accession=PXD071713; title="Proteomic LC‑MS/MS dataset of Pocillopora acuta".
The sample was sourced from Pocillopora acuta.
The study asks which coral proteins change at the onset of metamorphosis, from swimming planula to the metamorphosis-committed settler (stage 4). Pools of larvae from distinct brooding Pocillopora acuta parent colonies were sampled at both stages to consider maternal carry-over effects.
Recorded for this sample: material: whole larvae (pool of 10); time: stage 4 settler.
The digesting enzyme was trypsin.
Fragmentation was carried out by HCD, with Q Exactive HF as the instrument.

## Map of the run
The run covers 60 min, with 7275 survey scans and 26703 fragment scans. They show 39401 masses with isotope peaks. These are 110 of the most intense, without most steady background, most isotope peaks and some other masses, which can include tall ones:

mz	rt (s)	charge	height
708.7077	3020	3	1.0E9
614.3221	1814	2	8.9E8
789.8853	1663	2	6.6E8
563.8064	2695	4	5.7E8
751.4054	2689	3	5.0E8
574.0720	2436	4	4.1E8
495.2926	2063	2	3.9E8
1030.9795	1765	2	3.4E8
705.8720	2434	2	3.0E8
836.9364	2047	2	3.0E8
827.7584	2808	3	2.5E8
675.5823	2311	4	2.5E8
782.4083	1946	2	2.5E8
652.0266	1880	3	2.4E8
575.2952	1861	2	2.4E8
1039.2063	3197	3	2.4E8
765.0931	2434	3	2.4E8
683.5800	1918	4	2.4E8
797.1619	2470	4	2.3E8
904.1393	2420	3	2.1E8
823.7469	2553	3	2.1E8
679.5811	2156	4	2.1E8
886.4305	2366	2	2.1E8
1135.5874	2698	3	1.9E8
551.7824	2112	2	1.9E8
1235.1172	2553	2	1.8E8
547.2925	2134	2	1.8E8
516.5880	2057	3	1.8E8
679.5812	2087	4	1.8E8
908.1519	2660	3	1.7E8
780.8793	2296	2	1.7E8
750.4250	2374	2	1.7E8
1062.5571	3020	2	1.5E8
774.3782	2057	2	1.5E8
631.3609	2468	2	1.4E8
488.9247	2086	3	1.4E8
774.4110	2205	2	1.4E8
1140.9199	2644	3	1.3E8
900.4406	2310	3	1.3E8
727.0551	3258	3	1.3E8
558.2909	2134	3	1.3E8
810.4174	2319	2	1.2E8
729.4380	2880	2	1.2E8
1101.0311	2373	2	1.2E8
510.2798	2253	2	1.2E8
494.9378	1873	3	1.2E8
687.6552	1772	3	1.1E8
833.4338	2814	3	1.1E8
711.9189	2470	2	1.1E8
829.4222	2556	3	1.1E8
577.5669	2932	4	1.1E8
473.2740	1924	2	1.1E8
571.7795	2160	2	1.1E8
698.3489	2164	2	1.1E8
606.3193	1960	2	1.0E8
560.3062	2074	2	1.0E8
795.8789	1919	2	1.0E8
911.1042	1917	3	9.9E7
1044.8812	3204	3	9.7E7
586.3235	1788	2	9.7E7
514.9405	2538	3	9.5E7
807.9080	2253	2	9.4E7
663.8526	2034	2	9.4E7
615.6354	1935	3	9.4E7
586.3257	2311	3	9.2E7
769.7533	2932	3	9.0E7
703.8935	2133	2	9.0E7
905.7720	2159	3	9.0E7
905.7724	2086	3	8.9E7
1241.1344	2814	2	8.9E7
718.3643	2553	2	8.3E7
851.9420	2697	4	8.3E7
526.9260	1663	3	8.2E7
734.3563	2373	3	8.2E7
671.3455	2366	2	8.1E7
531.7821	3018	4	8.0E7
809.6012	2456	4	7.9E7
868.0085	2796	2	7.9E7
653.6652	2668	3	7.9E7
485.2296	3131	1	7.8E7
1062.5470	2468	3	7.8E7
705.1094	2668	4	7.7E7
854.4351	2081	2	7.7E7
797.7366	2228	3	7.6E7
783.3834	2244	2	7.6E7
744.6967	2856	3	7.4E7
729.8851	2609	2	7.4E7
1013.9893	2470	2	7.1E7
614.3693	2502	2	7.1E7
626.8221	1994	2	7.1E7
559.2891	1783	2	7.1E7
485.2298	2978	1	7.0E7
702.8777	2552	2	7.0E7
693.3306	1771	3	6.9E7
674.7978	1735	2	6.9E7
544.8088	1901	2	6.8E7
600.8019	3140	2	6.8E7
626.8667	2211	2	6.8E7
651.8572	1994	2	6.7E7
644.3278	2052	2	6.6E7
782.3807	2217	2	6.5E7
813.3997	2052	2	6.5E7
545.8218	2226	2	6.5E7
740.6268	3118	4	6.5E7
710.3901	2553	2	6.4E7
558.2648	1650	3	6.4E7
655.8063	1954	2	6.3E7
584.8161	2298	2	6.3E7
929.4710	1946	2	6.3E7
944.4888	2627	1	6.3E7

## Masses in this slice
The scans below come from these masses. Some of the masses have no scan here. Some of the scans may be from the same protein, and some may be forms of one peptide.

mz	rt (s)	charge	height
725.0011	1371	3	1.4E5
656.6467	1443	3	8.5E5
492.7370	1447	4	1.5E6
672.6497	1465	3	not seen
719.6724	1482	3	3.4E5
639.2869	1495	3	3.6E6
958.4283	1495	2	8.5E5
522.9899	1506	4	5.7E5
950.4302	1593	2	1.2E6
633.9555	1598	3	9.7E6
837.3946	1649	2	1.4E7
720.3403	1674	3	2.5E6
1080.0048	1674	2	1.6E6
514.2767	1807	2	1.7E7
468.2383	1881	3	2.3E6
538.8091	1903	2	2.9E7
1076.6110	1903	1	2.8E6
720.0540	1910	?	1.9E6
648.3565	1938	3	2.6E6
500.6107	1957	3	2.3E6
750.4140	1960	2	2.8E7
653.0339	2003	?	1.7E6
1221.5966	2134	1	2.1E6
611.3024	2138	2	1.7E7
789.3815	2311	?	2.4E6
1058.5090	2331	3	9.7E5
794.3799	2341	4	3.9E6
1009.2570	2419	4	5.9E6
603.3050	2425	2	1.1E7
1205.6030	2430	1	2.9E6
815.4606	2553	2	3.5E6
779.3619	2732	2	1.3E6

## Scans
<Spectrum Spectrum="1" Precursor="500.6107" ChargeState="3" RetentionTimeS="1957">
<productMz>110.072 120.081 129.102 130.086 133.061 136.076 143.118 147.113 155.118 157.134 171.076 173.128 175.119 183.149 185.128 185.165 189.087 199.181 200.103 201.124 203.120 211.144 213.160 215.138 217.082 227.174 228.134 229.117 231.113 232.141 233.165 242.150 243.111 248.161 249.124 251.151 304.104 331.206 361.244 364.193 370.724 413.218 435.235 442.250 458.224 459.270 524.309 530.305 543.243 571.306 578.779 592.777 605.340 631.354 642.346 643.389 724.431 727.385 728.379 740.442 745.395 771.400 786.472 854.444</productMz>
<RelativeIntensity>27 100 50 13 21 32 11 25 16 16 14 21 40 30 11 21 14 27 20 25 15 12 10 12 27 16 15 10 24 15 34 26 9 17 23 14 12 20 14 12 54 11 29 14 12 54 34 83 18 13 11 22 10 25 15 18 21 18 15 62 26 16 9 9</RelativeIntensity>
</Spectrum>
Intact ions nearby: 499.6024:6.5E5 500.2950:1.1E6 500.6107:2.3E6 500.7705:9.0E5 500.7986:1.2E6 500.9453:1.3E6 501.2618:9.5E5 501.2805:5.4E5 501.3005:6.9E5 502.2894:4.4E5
Matches:
* TDLQLALNTAQVGR - 99%
Source protein: Protein DD3-3 (pdam_00003549, A0A3M6V6G1, Pocillopora damicornis)
Marked peaks: y5 530.305; y4 459.270; y1 175.119; b2 217.082; y7 745.395; y6 631.354; y3 331.206; y7-H2O 727.385; b6 642.346; y2 232.141; a2 189.087; b5 571.306; y7-H2O++ 364.193; b4 458.224

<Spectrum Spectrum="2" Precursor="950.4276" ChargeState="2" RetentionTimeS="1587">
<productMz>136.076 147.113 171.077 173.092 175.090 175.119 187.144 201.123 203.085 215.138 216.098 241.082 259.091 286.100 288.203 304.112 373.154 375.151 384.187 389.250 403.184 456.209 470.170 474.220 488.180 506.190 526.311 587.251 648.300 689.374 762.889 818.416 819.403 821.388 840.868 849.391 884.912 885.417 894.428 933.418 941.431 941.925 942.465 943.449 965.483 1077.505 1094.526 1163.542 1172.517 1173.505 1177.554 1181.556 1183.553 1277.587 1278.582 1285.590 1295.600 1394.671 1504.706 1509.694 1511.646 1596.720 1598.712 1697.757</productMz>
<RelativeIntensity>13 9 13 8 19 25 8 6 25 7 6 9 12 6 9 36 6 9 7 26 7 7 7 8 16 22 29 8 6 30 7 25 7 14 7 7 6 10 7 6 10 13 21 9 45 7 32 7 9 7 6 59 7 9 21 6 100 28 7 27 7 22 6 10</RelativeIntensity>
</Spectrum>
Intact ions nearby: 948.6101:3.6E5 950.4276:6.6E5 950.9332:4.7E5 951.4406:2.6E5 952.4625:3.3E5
Matches:
* MATSDVNSEFEYHTIR - 99%
Source protein: Protein DD3-3 (pdam_00003549, A0A3M6V6G1, Pocillopora damicornis)
Marked peaks: y10 1295.600; y9 1181.556; y7 965.483; int. TSD 304.112; y8 1094.526; y5 689.374; y4 526.311; y11 1394.671; y12 1509.694; y3 389.250; y1 175.119; y6 818.416; b2 203.085; y13 1596.720; b5 506.190; y10-NH3 1278.582; a2 175.090; b5-H2O 488.180; Y immonium 136.076; prec-NH3++ 941.925; prec-H2O++ 941.431; y15++ M+1 885.417; y2 288.203; int. ATSD 375.151; y10-H2O 1277.587; b6-H2O 587.251; int. TI-CO 187.144; int. AT 173.092; y14++ 849.391; y8-NH3 1077.505; int. TSDV 403.184; y9-H2O 1163.542; int. TI 215.138; b4-H2O 373.154; y10++ 648.300; y15++ 884.912

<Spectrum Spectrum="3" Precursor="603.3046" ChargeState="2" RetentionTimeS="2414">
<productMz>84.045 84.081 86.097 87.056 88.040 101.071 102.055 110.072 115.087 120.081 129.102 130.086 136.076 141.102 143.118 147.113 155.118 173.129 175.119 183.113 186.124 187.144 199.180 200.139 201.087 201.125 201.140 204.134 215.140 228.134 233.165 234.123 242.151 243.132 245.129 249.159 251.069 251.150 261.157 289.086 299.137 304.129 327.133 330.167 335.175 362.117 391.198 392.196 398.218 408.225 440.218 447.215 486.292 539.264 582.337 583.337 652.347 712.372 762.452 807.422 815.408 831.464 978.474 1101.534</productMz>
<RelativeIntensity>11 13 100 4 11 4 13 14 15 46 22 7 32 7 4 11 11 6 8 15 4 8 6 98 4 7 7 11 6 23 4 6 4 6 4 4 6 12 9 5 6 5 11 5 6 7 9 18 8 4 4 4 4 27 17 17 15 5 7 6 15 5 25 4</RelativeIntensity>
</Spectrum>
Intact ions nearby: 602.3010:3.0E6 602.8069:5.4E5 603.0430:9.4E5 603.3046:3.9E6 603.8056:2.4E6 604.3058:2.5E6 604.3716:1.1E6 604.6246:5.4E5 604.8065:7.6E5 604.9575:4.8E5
Matches:
* NIYYIFGMGK - 99%
Source protein: Protein DD3-3 (pdam_00003549, A0A3M6V6G1, Pocillopora damicornis)
Marked peaks: L/I immonium 86.097; a2 200.139; F immonium 120.081; Y immonium 136.076; y5 539.264; y8 978.474; b2 228.134; y1-H2O 129.102; y4 392.196; y7 815.408; y6 652.347; K-NH3 immonium 84.081; y1 147.113; y2 204.134; int. YY 327.133; b3 391.198; y1-NH3 130.086; int. YY-CO 299.137; y3 335.175; a1 87.056; int. IYY 440.218; y2-H2O 186.124

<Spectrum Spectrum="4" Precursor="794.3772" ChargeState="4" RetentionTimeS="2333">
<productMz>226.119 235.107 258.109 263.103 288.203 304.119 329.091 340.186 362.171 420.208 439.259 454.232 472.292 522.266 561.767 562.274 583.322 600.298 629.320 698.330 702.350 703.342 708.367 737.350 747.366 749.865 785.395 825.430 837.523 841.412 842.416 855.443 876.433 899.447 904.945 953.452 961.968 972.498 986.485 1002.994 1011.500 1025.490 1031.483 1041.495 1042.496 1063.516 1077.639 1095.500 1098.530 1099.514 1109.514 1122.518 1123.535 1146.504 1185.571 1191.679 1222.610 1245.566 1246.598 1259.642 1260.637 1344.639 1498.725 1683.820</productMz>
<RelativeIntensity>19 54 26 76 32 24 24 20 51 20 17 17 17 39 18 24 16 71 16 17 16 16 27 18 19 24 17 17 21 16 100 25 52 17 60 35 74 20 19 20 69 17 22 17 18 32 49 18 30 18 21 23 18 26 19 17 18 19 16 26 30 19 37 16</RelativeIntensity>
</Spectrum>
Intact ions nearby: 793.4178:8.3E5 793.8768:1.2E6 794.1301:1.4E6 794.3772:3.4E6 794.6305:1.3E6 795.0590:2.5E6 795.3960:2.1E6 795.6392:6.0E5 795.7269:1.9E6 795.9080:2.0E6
Matches:
* EGC(+57.02)QSLKPAAC(+57.02)SSLPLEVVDHVDEFDAAK isolated at M+2 - 90%
Source protein: Protein DD3-3 (pdam_00003549, A0A3M6V6G1, Pocillopora damicornis)
Marked peaks: y15++ 842.416; b9-H2O 953.452; y10 1146.504; b3-H2O 329.091; y9 1031.483; y27++++ 747.366; y11 1245.566; y22++ 1185.571; y12 1344.639; b10 1042.496; y13++ 737.350; b16-H2O++ 841.412; y15 1683.820

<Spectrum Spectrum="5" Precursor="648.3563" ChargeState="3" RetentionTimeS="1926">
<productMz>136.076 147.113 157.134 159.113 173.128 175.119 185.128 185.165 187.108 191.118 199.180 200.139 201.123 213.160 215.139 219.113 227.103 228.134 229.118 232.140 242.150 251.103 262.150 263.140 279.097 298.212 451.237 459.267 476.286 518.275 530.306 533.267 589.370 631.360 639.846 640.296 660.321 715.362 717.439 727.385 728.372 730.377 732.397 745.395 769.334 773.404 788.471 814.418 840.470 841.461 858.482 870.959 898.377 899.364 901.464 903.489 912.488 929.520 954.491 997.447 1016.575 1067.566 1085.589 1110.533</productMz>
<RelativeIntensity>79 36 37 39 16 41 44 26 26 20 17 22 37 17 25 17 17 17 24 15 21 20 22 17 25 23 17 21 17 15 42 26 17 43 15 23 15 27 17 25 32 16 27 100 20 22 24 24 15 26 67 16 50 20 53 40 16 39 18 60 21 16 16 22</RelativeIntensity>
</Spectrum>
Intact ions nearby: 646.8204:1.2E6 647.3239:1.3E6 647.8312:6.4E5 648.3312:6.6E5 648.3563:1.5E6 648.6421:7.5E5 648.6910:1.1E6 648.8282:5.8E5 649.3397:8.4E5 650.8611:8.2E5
Matches:
* SVDKTELQLALNTAQVGR - 99%
Source protein: a variant or close relative of Protein DD3-3 (pdam_00003549, A0A3M6V6G1, Pocillopora damicornis)
Marked peaks: y7 745.395; y8 858.482; b8 901.464; y6 631.360; y5 530.306; y1 175.119; a2 159.113; y9 929.520; y7-NH3 728.372; b2 187.108; y8-NH3 841.461; y7-H2O 727.385; int. LAL 298.212; b7 773.404; y4 459.267; b8++ 451.237; b10-H2O 1067.566; b10 1085.589; y9-NH3 912.488; b6 660.321; y8-H2O 840.470; y2 232.140

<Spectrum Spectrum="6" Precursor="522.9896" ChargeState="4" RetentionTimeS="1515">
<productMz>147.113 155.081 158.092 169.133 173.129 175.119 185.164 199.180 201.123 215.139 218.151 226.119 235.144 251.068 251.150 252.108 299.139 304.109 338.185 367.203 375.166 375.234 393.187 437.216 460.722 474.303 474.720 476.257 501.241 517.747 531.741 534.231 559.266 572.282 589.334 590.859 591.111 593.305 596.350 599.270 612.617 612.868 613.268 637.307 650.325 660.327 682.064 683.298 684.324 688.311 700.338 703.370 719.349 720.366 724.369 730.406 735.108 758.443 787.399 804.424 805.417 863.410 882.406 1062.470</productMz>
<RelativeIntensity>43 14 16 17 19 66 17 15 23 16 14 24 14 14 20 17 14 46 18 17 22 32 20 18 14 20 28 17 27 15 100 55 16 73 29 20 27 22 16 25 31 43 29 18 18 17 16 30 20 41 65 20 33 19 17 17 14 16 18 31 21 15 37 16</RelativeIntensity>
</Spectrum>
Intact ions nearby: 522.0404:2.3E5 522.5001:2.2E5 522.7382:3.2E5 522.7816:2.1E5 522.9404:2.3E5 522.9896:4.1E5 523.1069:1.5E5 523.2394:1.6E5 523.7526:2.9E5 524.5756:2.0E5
Matches:
* HNGLHEPYNYYQAYYR isolated at M+1 - 99%
Source protein: a variant or close relative of Protein DD3-3 (pdam_00003549, A0A3M6V6G1, Pocillopora damicornis)
Marked peaks: b9++ 531.741; y4 572.282; y1 175.119; y5 700.338; b6 688.311; b10++ 613.268; b8++ 474.720; y3 501.241; int. PYN 375.166; b7++ 393.187; int. GLHE 437.216; y2 338.185; b2 252.108; b5 559.266; b9 1062.470; y1-NH3 158.092; y6 863.410

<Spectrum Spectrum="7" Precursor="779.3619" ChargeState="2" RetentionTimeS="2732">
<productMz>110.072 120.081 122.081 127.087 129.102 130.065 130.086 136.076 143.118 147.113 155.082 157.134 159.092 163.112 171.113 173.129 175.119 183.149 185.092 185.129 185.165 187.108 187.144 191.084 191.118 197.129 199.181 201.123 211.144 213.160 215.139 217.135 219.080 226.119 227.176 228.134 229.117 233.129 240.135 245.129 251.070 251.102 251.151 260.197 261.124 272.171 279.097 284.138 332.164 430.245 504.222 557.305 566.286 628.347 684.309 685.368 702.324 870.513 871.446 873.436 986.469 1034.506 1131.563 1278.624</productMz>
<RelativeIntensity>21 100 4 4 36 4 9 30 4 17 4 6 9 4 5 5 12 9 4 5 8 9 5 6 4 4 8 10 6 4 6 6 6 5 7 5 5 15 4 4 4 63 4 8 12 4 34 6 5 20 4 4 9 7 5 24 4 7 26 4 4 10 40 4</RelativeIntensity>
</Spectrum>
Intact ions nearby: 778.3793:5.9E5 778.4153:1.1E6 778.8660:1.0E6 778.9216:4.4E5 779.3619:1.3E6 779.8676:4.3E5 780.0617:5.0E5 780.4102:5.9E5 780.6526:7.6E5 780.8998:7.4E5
Matches:
* DYFPYWGPTPWK isolated at M+1 - 99%
Source protein: Protein DD3-3 (pdam_00003549, A0A3M6V6G1, Pocillopora damicornis)
Marked peaks: F immonium 120.081; a2 251.102; y9 1131.563; y1-H2O 129.102; b2 279.097; Y immonium 136.076; y7 871.446; y6 685.368; y3 430.245; y1 147.113; int. PY-CO 233.129; int. PY 261.124; y8 1034.506; y1-NH3 130.086; W immonium 159.092; y9++ 566.286; y5 628.347; int. PW 284.138; int. FP-CO 217.135; int. PYWGPT 702.324; int. GP-CO 127.087; int. GP 155.082; y10 1278.624; int. PYWG 504.222; int. FP 245.129

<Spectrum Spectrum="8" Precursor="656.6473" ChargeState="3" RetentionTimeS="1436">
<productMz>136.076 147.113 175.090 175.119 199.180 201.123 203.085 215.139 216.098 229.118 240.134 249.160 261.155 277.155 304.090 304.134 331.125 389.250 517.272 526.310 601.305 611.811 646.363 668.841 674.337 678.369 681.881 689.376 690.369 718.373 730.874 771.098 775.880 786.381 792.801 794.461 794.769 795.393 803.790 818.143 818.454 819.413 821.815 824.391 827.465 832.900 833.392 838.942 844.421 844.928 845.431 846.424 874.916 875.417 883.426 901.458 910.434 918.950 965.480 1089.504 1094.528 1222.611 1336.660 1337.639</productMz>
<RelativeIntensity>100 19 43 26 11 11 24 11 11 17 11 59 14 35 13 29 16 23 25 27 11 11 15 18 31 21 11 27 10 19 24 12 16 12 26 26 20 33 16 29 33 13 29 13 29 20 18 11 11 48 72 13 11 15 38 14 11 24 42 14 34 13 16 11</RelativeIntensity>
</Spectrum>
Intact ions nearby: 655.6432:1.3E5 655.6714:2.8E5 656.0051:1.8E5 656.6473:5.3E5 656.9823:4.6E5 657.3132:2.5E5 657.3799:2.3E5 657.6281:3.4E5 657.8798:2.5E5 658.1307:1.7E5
Matches:
* MATNDVNKEFEYHTIR - 99%
Source protein: Protein DD3-3 (pdam_00003549, A0A3M6V6G1, Pocillopora damicornis)
Marked peaks: Y immonium 136.076; a2 175.090; y7 965.480; y14++ 883.426; y8 1094.528; b3 304.134; y4 526.310; y5 689.376; y1 175.119; b2 203.085; y15++ 918.950; y3 389.250; y13++ 832.900; y11++ 718.373; y10++ 668.841; y10 1336.660; int. TND 331.125; y12++ 775.880; y14-NH3++ M+1 875.417; y9 1222.611; y13-NH3++ 824.391; y9++ 611.811; y14-NH3++ 874.916; y15-NH3++ 910.434

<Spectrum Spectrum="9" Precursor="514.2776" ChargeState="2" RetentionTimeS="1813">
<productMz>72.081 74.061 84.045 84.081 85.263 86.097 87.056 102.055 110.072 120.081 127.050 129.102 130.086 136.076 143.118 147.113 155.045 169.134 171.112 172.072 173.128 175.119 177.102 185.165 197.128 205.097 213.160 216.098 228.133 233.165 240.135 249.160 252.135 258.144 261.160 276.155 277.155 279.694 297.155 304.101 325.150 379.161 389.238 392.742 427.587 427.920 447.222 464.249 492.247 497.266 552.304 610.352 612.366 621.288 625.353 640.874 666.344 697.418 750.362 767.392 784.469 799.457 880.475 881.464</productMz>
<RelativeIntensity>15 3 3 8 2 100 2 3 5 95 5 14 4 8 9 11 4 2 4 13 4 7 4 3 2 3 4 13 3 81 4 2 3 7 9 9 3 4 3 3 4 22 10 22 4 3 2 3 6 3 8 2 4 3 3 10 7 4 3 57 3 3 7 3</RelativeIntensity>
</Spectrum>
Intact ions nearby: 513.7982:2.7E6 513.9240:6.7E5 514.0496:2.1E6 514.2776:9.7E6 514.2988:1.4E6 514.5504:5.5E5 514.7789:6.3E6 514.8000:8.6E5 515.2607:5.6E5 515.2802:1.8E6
Matches:
* FITNYLEK - 90%
* FITNYIEK - 10%
Source protein: Protein DD3-3 (pdam_00003549, A0A3M6V6G1, Pocillopora damicornis)
Marked peaks under the best match: L/I immonium 86.097; F immonium 120.081; a2 233.165; y6 767.392; int. TNY 379.161; y1-H2O 129.102; int. TN 216.098; y1 147.113; y3 389.238; y2 276.155; b2 261.160; K-NH3 immonium 84.081; y4 552.304; Y immonium 136.076; y7 880.475; y2-H2O 258.144; y5 666.344; int. ITNY 492.247; y1-NH3 130.086; T immonium 74.061; y6-NH3 750.362; E-H2O immonium 84.045; int. YL 277.155; E immonium 102.055; int. YL-CO 249.160; N immonium 87.056

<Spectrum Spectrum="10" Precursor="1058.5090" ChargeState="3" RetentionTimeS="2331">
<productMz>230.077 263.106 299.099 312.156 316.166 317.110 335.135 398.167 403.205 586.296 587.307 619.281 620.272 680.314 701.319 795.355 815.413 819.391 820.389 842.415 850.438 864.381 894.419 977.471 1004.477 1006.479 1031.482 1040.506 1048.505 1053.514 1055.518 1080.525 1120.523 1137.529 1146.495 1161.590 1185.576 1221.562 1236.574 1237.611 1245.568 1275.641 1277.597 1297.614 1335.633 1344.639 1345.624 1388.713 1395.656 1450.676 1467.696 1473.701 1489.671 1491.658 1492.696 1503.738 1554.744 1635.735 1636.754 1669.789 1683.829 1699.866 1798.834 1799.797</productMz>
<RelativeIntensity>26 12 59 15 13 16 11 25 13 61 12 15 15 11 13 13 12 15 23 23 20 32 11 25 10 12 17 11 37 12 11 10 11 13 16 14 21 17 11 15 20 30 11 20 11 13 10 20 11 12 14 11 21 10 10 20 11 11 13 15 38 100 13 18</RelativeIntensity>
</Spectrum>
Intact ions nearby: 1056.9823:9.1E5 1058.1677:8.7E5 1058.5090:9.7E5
Matches:
* EGC(+57.02)QSLKPAAC(+57.02)SSLPLEVVDHVDEFDAAK isolated at M+1 - 90%
Source protein: Protein DD3-3 (pdam_00003549, A0A3M6V6G1, Pocillopora damicornis)
Marked peaks: y15 1683.829; y18-NH3++ 977.471; y15++ 842.415; y22++ 1185.576; b14 1489.671; y11 1245.568; y9 1031.482; y10 1146.495; y12 1344.639; y7 795.355; y8 894.419; y6 680.314; y13 1473.701

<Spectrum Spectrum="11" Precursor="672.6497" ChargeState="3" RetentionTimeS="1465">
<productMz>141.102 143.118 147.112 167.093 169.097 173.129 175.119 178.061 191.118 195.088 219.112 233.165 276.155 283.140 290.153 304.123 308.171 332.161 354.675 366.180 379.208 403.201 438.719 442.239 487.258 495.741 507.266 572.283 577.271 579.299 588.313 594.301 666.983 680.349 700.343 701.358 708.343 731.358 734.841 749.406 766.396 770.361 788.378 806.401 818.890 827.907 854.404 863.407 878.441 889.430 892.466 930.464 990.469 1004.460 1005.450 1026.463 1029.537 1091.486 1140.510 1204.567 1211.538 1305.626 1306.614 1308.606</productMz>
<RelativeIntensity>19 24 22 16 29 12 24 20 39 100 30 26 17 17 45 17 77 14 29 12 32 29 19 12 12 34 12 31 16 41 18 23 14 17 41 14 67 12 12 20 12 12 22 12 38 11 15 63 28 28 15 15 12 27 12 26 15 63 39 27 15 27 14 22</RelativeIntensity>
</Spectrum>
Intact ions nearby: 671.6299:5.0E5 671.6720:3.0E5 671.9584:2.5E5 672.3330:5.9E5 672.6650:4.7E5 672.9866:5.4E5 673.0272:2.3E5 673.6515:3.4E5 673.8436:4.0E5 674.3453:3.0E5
Matches:
* DRGLHEPANYYQAYYR - 99%
Source protein: Protein DD3-3 (pdam_00003549, A0A3M6V6G1, Pocillopora damicornis)
Marked peaks: int. GLH 308.171; b6 708.343; y6 863.407; b5++ 290.153; b5 579.299; y5 700.343; y8 1140.510; b9++ 495.741; y4 572.283; b6++ 354.675; b7++ 403.201; y7 1026.463; y1 175.119; b7-NH3 788.378; y10 1308.606; b8++ 438.719; a6 680.349; int. PAN 283.140; b10++ 577.271; y9 1211.538; prec-NH3+++ 666.983; b9 990.469; b4 442.239

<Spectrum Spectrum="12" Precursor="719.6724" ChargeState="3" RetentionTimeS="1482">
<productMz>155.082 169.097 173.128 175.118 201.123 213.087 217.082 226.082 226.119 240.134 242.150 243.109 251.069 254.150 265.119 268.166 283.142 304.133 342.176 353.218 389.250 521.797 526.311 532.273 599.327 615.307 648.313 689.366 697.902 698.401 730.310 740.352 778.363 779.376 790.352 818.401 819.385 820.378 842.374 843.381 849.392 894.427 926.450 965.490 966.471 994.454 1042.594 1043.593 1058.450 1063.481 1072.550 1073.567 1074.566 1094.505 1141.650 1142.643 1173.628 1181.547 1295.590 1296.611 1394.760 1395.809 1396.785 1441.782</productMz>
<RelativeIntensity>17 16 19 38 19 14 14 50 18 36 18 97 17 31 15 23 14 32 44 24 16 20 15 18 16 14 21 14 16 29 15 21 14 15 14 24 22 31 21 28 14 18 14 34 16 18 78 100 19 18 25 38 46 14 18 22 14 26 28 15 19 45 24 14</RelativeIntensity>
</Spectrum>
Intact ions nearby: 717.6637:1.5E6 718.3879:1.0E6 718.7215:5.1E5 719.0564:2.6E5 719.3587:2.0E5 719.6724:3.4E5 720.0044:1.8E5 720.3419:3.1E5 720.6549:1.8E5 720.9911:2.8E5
Compared with scan 2, this peptide measures about 257.15 Da heavier. Shared peaks include scan 2's y4, y5, y6, y7, y8, y9, y10 and y14++.
Matches:
* EKMATSDVNSEFEYHTIR - 99%
Source protein: Protein DD3-3 (pdam_00003549, A0A3M6V6G1, Pocillopora damicornis)
Marked peaks: y1 175.118; b2-H2O 240.134; y7 965.490; y10 1295.590; y9 1181.547; y6 818.401; b6 648.313; b10 1063.481; y3 389.250; y4 526.311; y14++ 849.392; y8 1094.505; y5 689.366; y13-NH3++ 790.352

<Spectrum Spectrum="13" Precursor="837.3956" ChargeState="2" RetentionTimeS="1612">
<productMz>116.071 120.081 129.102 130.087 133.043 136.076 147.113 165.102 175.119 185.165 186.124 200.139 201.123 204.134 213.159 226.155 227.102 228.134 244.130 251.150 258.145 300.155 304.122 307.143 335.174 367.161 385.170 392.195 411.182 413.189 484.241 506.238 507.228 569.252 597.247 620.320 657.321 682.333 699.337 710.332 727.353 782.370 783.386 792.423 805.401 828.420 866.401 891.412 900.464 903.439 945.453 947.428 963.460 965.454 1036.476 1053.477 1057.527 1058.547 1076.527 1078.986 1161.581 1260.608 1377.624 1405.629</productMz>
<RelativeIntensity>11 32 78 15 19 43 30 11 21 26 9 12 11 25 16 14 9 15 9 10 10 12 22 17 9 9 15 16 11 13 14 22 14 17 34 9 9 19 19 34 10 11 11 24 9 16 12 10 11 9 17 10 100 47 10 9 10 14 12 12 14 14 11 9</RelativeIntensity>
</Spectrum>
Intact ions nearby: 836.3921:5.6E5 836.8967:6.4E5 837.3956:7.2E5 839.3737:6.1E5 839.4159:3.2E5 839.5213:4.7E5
Matches:
* FQHSNIYYIN(+0.98)GMGK isolated at M+1 - 50%
* FQHSN(+0.98)IYYINGMGK isolated at M+1 - 40%
Source protein: Protein DD3-3 (pdam_00003549, A0A3M6V6G1, Pocillopora damicornis)
Marked peaks under the best match: y1-H2O 129.102; Y immonium 136.076; b5-NH3 597.247; b6-NH3 710.332; F immonium 120.081; y1 147.113; y2 204.134; y12++ 699.337; y4 392.195; y1-NH3 130.087; y11 1260.608; y5 507.228; b3 413.189; b6 727.353; y2-H2O 186.124; y3 335.174; b8 1053.477

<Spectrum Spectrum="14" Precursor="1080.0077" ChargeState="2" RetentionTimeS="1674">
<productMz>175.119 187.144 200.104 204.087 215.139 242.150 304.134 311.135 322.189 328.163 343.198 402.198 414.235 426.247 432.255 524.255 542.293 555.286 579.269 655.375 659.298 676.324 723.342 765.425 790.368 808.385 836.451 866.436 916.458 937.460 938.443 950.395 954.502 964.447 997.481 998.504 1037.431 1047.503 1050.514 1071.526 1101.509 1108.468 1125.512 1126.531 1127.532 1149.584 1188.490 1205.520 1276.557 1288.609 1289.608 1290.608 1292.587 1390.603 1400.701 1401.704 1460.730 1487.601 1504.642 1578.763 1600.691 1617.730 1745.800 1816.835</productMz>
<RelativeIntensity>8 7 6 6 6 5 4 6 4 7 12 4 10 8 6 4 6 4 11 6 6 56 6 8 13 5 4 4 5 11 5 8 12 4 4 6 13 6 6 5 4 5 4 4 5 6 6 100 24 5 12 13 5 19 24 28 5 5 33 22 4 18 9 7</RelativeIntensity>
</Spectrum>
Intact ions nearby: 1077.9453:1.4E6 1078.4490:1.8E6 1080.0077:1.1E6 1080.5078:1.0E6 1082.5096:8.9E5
Matches:
* TLQAQLNNAPASC(+57.02)NPPC(+57.02)FR - 99%
Source protein: Protein DD3-3 (pdam_00003549, A0A3M6V6G1, Pocillopora damicornis)
Marked peaks: y10 1205.520; y5 676.324; y13 1504.642; y11 1276.557; y12 1390.603; y14 1617.730; y6 790.368; y8 1037.431; b3 343.198; b9 954.502; y4 579.269; b4 414.235; y15 1745.800; y1 175.119; y7 950.395; int. QAQ 328.163; y16 1816.835; a2 187.144; int. QA 200.104; b2 215.139; b5 542.293; y5-NH3 659.298; y10-NH3 1188.490; b6 655.375; int. LQ 242.150; y9 1108.468; b8-NH3 866.436; y14-NH3 1600.691; y2 322.189

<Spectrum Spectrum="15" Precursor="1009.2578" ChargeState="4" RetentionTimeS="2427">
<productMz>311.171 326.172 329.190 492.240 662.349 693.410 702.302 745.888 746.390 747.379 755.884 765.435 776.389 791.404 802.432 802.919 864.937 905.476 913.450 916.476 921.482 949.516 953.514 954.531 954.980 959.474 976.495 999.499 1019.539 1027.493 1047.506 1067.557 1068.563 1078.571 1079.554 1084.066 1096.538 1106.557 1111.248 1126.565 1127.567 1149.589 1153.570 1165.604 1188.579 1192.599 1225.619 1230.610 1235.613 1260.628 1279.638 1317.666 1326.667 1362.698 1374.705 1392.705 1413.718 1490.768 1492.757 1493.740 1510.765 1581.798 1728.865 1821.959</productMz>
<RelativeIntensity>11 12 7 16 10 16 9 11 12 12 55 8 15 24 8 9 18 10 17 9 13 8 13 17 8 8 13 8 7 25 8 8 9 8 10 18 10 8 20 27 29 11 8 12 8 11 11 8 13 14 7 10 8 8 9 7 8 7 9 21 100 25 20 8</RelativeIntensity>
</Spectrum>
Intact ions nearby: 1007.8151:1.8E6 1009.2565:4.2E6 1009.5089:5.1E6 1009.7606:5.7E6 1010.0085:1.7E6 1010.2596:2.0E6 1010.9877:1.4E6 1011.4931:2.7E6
Matches:
* ISQGSDNPS(+27.99)QFVLLHESPEVIFAPSTVVNHNGISSNGK - 70%
* ISQGS(+27.99)DNPSQFVLLHESPEVIFAPSTVVNHNGISSNGK - 5%
Source protein: Protein DD3-3 (pdam_00003549, A0A3M6V6G1, Pocillopora damicornis), if the peptide is right
Marked peaks under the best match: y15 1510.765; y15++ 755.884; y22++ 1127.567; y11 1126.565; y16 1581.798; y10 1027.493; y16++ 791.404; y15-NH3 1493.740; y17 1728.865; y17++ 864.937; y21++ 1084.066; y9 913.450; y5 492.240; y8 776.389; y24++ 1260.628; y18++ 921.482; int. PEV 326.172; y15-NH3++ 747.379; b3-H2O 311.171; y32+++ 1149.589; y12 1225.619; y7 662.349; b7 702.302; y15-H2O 1492.757; b21++ 1153.570; y14 1413.718; y13 1326.667; b19++ 1047.506

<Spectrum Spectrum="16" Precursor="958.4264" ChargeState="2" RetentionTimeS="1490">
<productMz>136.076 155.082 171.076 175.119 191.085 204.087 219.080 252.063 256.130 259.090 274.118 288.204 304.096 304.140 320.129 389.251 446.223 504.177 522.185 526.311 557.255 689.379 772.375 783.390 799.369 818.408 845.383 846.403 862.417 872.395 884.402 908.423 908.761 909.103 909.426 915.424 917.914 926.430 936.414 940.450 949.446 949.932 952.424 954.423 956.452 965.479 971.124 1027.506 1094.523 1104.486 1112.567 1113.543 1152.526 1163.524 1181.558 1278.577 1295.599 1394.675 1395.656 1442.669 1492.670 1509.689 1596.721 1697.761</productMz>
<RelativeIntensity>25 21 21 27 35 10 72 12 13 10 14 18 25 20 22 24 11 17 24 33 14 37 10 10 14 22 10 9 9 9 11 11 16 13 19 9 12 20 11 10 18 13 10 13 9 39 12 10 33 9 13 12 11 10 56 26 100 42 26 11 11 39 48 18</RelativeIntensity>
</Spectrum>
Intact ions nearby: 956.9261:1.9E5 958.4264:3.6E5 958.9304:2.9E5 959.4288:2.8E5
Compared with scan 2, this peptide measures about 16.00 Da heavier. The peaks in common include that scan's y6, y7, y8, y9, y10, y11, y12 and y13. Moved by the same mass: scan 2's b2 to 219.080, b5 to 522.185.
Matches:
* M(+15.99)ATSDVNSEFEYHTIR - 99%
Source protein: Protein DD3-3 (pdam_00003549, A0A3M6V6G1, Pocillopora damicornis)
Marked peaks: y10 1295.599; b2 219.080; y9 1181.558; y13 1596.721; y11 1394.675; y12 1509.689; y7 965.479; y5 689.379; a2 191.085; y4 526.311; y8 1094.523; y1 175.119; y10-NH3 1278.577; Y immonium 136.076; y3 389.251; b5 522.185; y6 818.408; b3 320.129; b2-CH4SO 155.082; prec-CH4SO++ 926.430; y2 288.204; y14 1697.761; b5-H2O 504.177; b6-CH4SO 557.255; b3-CH4SO 256.130; prec-NH3++ 949.932; y12-NH3 1492.670

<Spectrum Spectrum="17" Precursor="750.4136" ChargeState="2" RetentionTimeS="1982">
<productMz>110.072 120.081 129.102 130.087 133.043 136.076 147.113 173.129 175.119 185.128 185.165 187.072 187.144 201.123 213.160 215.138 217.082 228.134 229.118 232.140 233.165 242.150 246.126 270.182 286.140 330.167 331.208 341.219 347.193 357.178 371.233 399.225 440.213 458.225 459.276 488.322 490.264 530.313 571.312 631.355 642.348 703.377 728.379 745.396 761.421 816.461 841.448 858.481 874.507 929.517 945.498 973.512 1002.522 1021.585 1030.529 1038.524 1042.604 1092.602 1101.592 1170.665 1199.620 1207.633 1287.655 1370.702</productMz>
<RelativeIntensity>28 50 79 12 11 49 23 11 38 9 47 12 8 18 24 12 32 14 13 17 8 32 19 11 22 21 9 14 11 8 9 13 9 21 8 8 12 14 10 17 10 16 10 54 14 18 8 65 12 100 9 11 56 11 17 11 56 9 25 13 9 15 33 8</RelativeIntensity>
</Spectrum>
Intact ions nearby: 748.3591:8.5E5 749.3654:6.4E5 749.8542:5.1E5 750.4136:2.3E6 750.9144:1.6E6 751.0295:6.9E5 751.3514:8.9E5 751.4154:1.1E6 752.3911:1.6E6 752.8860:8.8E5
Same neutral mass as scan 1, in a different charge state and at about the same time. Shared peaks include scan 1's b5, b6, y1, y2, y3, y5, y6 and y7.
Matches:
* TDLQLALNTAQVGR - 99%
Source protein: Protein DD3-3 (pdam_00003549, A0A3M6V6G1, Pocillopora damicornis)
Marked peaks: y9 929.517; y8 858.481; y10 1042.604; y7 745.396; y1 175.119; b2 217.082; b4 458.225; b3 330.167; y6 631.355; y2 232.140; y5 530.313; y11 1170.665; b5 571.312; y7-NH3 728.379; b6 642.348; y3 331.208; b4-H2O 440.213; int. DLQ 357.178; y8-NH3 841.448
Likely interfering peptide: KYDAFLASDSLIR, charge 2, m/z 749.90; its peaks: y4 488.322; y7 761.421; y8 874.507; y10 1092.602; y11 1207.633; y12 1370.702

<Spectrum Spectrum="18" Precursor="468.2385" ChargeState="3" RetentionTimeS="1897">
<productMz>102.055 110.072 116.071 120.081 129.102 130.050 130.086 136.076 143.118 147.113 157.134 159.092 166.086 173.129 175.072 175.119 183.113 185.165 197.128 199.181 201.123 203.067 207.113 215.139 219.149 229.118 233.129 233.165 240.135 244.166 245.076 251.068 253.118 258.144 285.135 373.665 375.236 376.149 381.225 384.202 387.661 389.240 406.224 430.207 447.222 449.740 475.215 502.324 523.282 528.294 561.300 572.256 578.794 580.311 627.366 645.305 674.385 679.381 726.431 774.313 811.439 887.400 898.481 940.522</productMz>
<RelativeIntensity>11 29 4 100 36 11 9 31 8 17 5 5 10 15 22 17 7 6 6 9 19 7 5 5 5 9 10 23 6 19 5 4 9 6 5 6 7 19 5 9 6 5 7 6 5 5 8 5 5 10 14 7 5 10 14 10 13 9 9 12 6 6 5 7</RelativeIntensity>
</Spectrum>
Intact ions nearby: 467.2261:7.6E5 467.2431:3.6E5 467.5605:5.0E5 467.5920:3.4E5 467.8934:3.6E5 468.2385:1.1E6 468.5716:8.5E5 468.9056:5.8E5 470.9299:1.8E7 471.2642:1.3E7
Matches:
* LDEFSHLADSIR - 99%
Source protein: Biogenesis of lysosome-related organelles complex 1 subunit 4 (pdam_00021751, A0A3M6U0S1, Pocillopora damicornis)
Marked peaks: F immonium 120.081; H immonium 110.072; a2 201.123; y1 175.119; y5 561.300; y6 674.385; E immonium 102.055; y11++ 645.305; b2 229.118; y7++ 406.224; y3 375.236; y7 811.439; y8++ 449.740; y8 898.481; y10-H2O++ 578.794; y9++ 523.282
Likely interfering peptide: DSPYDVVVFHPK, charge 3, m/z 468.24; its peaks: y1 147.113; b2 203.067; y2 244.166; y3 381.225; y4 528.294; y5 627.366; y6 726.431; y8 940.522

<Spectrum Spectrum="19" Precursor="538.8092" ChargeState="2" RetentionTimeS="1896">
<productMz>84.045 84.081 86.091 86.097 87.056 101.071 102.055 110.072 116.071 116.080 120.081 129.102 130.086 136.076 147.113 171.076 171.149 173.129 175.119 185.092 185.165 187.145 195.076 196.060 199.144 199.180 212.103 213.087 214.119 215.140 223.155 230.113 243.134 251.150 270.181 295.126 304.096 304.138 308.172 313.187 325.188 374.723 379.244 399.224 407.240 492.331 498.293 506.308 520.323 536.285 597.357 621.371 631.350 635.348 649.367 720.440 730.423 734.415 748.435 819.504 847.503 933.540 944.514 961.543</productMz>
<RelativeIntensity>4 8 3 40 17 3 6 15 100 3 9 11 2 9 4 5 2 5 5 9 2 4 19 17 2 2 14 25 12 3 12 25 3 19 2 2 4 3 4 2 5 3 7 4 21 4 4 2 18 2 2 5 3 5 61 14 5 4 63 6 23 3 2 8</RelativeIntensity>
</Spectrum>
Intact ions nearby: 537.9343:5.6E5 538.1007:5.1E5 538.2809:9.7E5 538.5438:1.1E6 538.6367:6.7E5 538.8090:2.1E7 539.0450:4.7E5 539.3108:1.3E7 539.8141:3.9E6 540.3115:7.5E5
Matches:
* HIGVIEVVNP - 99%
Source protein: Protein DD3-3 (pdam_00003549, A0A3M6V6G1, Pocillopora damicornis)
Marked peaks: y1 116.071; b7 748.435; b6 649.367; L/I immonium 86.097; y2-NH3 213.087; y2 230.113; b8 847.503; b4 407.240; b2 251.150; b5 520.323; N immonium 87.056; H immonium 110.072; y2-H2O 212.103; a7 720.440; a2 223.155; int. VN 214.119; b9 961.543; a4 379.244; E immonium 102.055; a8 819.504; a6 621.371; b7-H2O 730.423; b6++ 325.188; a5 492.331; E-H2O immonium 84.045; int. GVIE 399.224; b3 308.172; b6-H2O 631.350; b7++ 374.723; int. IE 243.134; int. IE-CO 215.140; int. IGV 270.181; int. VV-CO 171.149; int. VVN 313.187; b9-NH3 944.514; int. VV 199.144

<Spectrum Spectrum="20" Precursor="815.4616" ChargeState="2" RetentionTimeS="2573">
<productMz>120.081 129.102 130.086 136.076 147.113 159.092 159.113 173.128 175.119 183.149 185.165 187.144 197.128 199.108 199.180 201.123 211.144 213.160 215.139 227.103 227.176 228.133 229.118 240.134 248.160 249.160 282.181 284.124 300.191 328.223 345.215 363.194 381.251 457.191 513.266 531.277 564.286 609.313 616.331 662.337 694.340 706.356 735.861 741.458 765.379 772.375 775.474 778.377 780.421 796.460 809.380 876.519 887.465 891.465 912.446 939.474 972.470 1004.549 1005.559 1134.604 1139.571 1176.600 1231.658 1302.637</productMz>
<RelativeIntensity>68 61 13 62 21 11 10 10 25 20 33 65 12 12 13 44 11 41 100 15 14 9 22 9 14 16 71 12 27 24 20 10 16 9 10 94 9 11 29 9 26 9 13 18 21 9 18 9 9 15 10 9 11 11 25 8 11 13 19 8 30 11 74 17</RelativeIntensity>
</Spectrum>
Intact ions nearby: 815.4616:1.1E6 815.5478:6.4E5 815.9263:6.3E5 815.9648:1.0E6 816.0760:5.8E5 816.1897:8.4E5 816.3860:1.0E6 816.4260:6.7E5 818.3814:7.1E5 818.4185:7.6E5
Matches:
* VLSVPEETPFTAVLK - 99%
Source protein: Ubiquitin-fold modifier 1 (pdam_00013070, A0A3M6TJE2, Pocillopora damicornis)
Marked peaks: y11 1231.658; b3-H2O 282.181; F immonium 120.081; y1-H2O 129.102; b2 213.160; a2 185.165; y11++ 616.331; b3 300.191; y1 147.113; y9 1005.559; y7 775.474; b4-H2O 381.251; y1-NH3 130.086; int. PEET 457.191; y8 876.519; y10 1134.604

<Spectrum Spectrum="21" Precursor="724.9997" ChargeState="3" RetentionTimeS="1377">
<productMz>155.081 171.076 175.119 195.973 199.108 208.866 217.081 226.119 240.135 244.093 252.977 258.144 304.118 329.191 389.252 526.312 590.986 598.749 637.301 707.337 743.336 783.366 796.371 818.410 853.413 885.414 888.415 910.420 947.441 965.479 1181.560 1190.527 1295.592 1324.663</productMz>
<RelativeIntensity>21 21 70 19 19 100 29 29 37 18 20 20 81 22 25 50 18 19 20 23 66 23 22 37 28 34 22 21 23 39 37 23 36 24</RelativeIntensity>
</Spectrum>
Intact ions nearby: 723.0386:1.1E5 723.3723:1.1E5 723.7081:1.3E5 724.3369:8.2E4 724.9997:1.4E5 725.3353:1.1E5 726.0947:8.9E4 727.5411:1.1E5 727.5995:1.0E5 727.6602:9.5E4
Against scan 12, the neutral mass is about 15.98 Da heavier. Recurring here: that scan's y1, y3, y4, y6, y7, y9 and y10.
Matches:
* EKM(+15.99)ATSDVNSEFEYHTIR - 90%
Source protein: Protein DD3-3 (pdam_00003549, A0A3M6V6G1, Pocillopora damicornis)
Marked peaks: y1 175.119; y4 526.312; y7 965.479; b2-H2O 240.135; y9 1181.560; y6 818.410; y10 1295.592; y3 389.252; b2 258.144

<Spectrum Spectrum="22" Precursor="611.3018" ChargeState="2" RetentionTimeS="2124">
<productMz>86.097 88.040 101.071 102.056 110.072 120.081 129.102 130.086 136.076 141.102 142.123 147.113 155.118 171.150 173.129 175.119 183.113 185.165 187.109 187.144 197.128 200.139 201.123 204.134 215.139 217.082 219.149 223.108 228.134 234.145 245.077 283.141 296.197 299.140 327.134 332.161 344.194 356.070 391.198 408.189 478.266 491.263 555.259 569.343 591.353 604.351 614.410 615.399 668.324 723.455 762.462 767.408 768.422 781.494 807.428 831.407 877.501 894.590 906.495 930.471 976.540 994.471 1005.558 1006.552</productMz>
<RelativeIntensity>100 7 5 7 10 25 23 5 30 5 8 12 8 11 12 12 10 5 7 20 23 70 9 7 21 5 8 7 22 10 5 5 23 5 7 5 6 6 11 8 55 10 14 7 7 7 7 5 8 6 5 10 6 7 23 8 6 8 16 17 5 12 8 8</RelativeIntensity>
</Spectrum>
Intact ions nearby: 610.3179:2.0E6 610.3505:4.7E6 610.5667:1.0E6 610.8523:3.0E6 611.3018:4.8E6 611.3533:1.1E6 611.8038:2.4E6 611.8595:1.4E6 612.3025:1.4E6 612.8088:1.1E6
Compared with scan 3, the neutral mass is about 15.99 Da heavier. Recurring here: that scan's b2, b3, y1 and y2. Shifted by that mass: that scan's y4 to 408.189, y5 to 555.259, y7 to 831.407, y8 to 994.471.
Matches:
* NIYYIFGM(+15.99)GK - 99%
Source protein: Protein DD3-3 (pdam_00003549, A0A3M6V6G1, Pocillopora damicornis)
Marked peaks: L/I immonium 86.097; a2 200.139; Y immonium 136.076; F immonium 120.081; y1-H2O 129.102; b2 228.134; y8-CH4SO 930.471; y5 555.259; y8 994.471; y1 147.113; b3 391.198; y5-CH4SO 491.263; y7-CH4SO 767.408; y7 831.407; y4 408.189; y2-NH3 187.109; y2 204.134; y4-CH4SO 344.194; y1-NH3 130.086

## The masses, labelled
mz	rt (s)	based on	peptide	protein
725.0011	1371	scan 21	EKM(+15.99)ATSDVNSEFEYHTIR	Protein DD3-3 (A0A3M6V6G1)
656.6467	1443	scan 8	MATNDVNKEFEYHTIR	Protein DD3-3 (A0A3M6V6G1)
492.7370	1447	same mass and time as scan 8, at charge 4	MATNDVNKEFEYHTIR	Protein DD3-3 (A0A3M6V6G1)
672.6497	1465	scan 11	DRGLHEPANYYQAYYR	Protein DD3-3 (A0A3M6V6G1)
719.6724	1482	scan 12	EKMATSDVNSEFEYHTIR	Protein DD3-3 (A0A3M6V6G1)
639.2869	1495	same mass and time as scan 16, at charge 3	M(+15.99)ATSDVNSEFEYHTIR	Protein DD3-3 (A0A3M6V6G1)
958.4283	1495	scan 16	M(+15.99)ATSDVNSEFEYHTIR	Protein DD3-3 (A0A3M6V6G1)
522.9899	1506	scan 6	HNGLHEPYNYYQAYYR isolated at M+1	a variant or close relative of Protein DD3-3 (A0A3M6V6G1)
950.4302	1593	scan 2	MATSDVNSEFEYHTIR	Protein DD3-3 (A0A3M6V6G1)
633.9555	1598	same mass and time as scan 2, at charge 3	MATSDVNSEFEYHTIR	Protein DD3-3 (A0A3M6V6G1)
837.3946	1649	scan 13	FQHSNIYYIN(+0.98)GMGK isolated at M+1 (uncertain)	Protein DD3-3 (A0A3M6V6G1)
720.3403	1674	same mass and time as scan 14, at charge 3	TLQAQLNNAPASC(+57.02)NPPC(+57.02)FR	Protein DD3-3 (A0A3M6V6G1)
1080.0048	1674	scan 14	TLQAQLNNAPASC(+57.02)NPPC(+57.02)FR	Protein DD3-3 (A0A3M6V6G1)
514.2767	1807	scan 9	FITNYLEK	Protein DD3-3 (A0A3M6V6G1)
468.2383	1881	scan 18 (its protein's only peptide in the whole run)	LDEFSHLADSIR	Biogenesis of lysosome-related organelles complex 1 subunit 4 (A0A3M6U0S1) (rests on one peptide)
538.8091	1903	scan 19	HIGVIEVVNP	Protein DD3-3 (A0A3M6V6G1)
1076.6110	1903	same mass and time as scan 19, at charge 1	HIGVIEVVNP	Protein DD3-3 (A0A3M6V6G1)
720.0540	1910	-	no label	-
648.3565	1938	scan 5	SVDKTELQLALNTAQVGR	a variant or close relative of Protein DD3-3 (A0A3M6V6G1)
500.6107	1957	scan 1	TDLQLALNTAQVGR	Protein DD3-3 (A0A3M6V6G1)
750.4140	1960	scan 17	TDLQLALNTAQVGR	Protein DD3-3 (A0A3M6V6G1)
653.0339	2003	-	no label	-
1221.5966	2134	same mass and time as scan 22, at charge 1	NIYYIFGM(+15.99)GK	Protein DD3-3 (A0A3M6V6G1)
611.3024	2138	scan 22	NIYYIFGM(+15.99)GK	Protein DD3-3 (A0A3M6V6G1)
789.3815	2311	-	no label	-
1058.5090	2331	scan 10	EGC(+57.02)QSLKPAAC(+57.02)SSLPLEVVDHVDEFDAAK isolated at M+1	Protein DD3-3 (A0A3M6V6G1)
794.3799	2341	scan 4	EGC(+57.02)QSLKPAAC(+57.02)SSLPLEVVDHVDEFDAAK isolated at M+2	Protein DD3-3 (A0A3M6V6G1)
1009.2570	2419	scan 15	ISQGSDNPS(+27.99)QFVLLHESPEVIFAPSTVVNHNGISSNGK (uncertain)	Protein DD3-3 (A0A3M6V6G1), if the peptide is right
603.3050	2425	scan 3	NIYYIFGMGK	Protein DD3-3 (A0A3M6V6G1)
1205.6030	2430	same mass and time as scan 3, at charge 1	NIYYIFGMGK	Protein DD3-3 (A0A3M6V6G1)
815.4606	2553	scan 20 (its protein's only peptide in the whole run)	VLSVPEETPFTAVLK	Ubiquitin-fold modifier 1 (A0A3M6TJE2) (rests on one peptide)
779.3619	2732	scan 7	DYFPYWGPTPWK isolated at M+1	Protein DD3-3 (A0A3M6V6G1)

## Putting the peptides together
- Scans 1, 2, 3, 4, 5, 6, 7, 8, 9, 10, 11, 12, 13, 14, 16, 17, 19, 21 and 22: 14 peptides of Protein DD3-3 (pdam_00003549, A0A3M6V6G1, Pocillopora damicornis) or of its close relatives. Scan 15 may belong here too.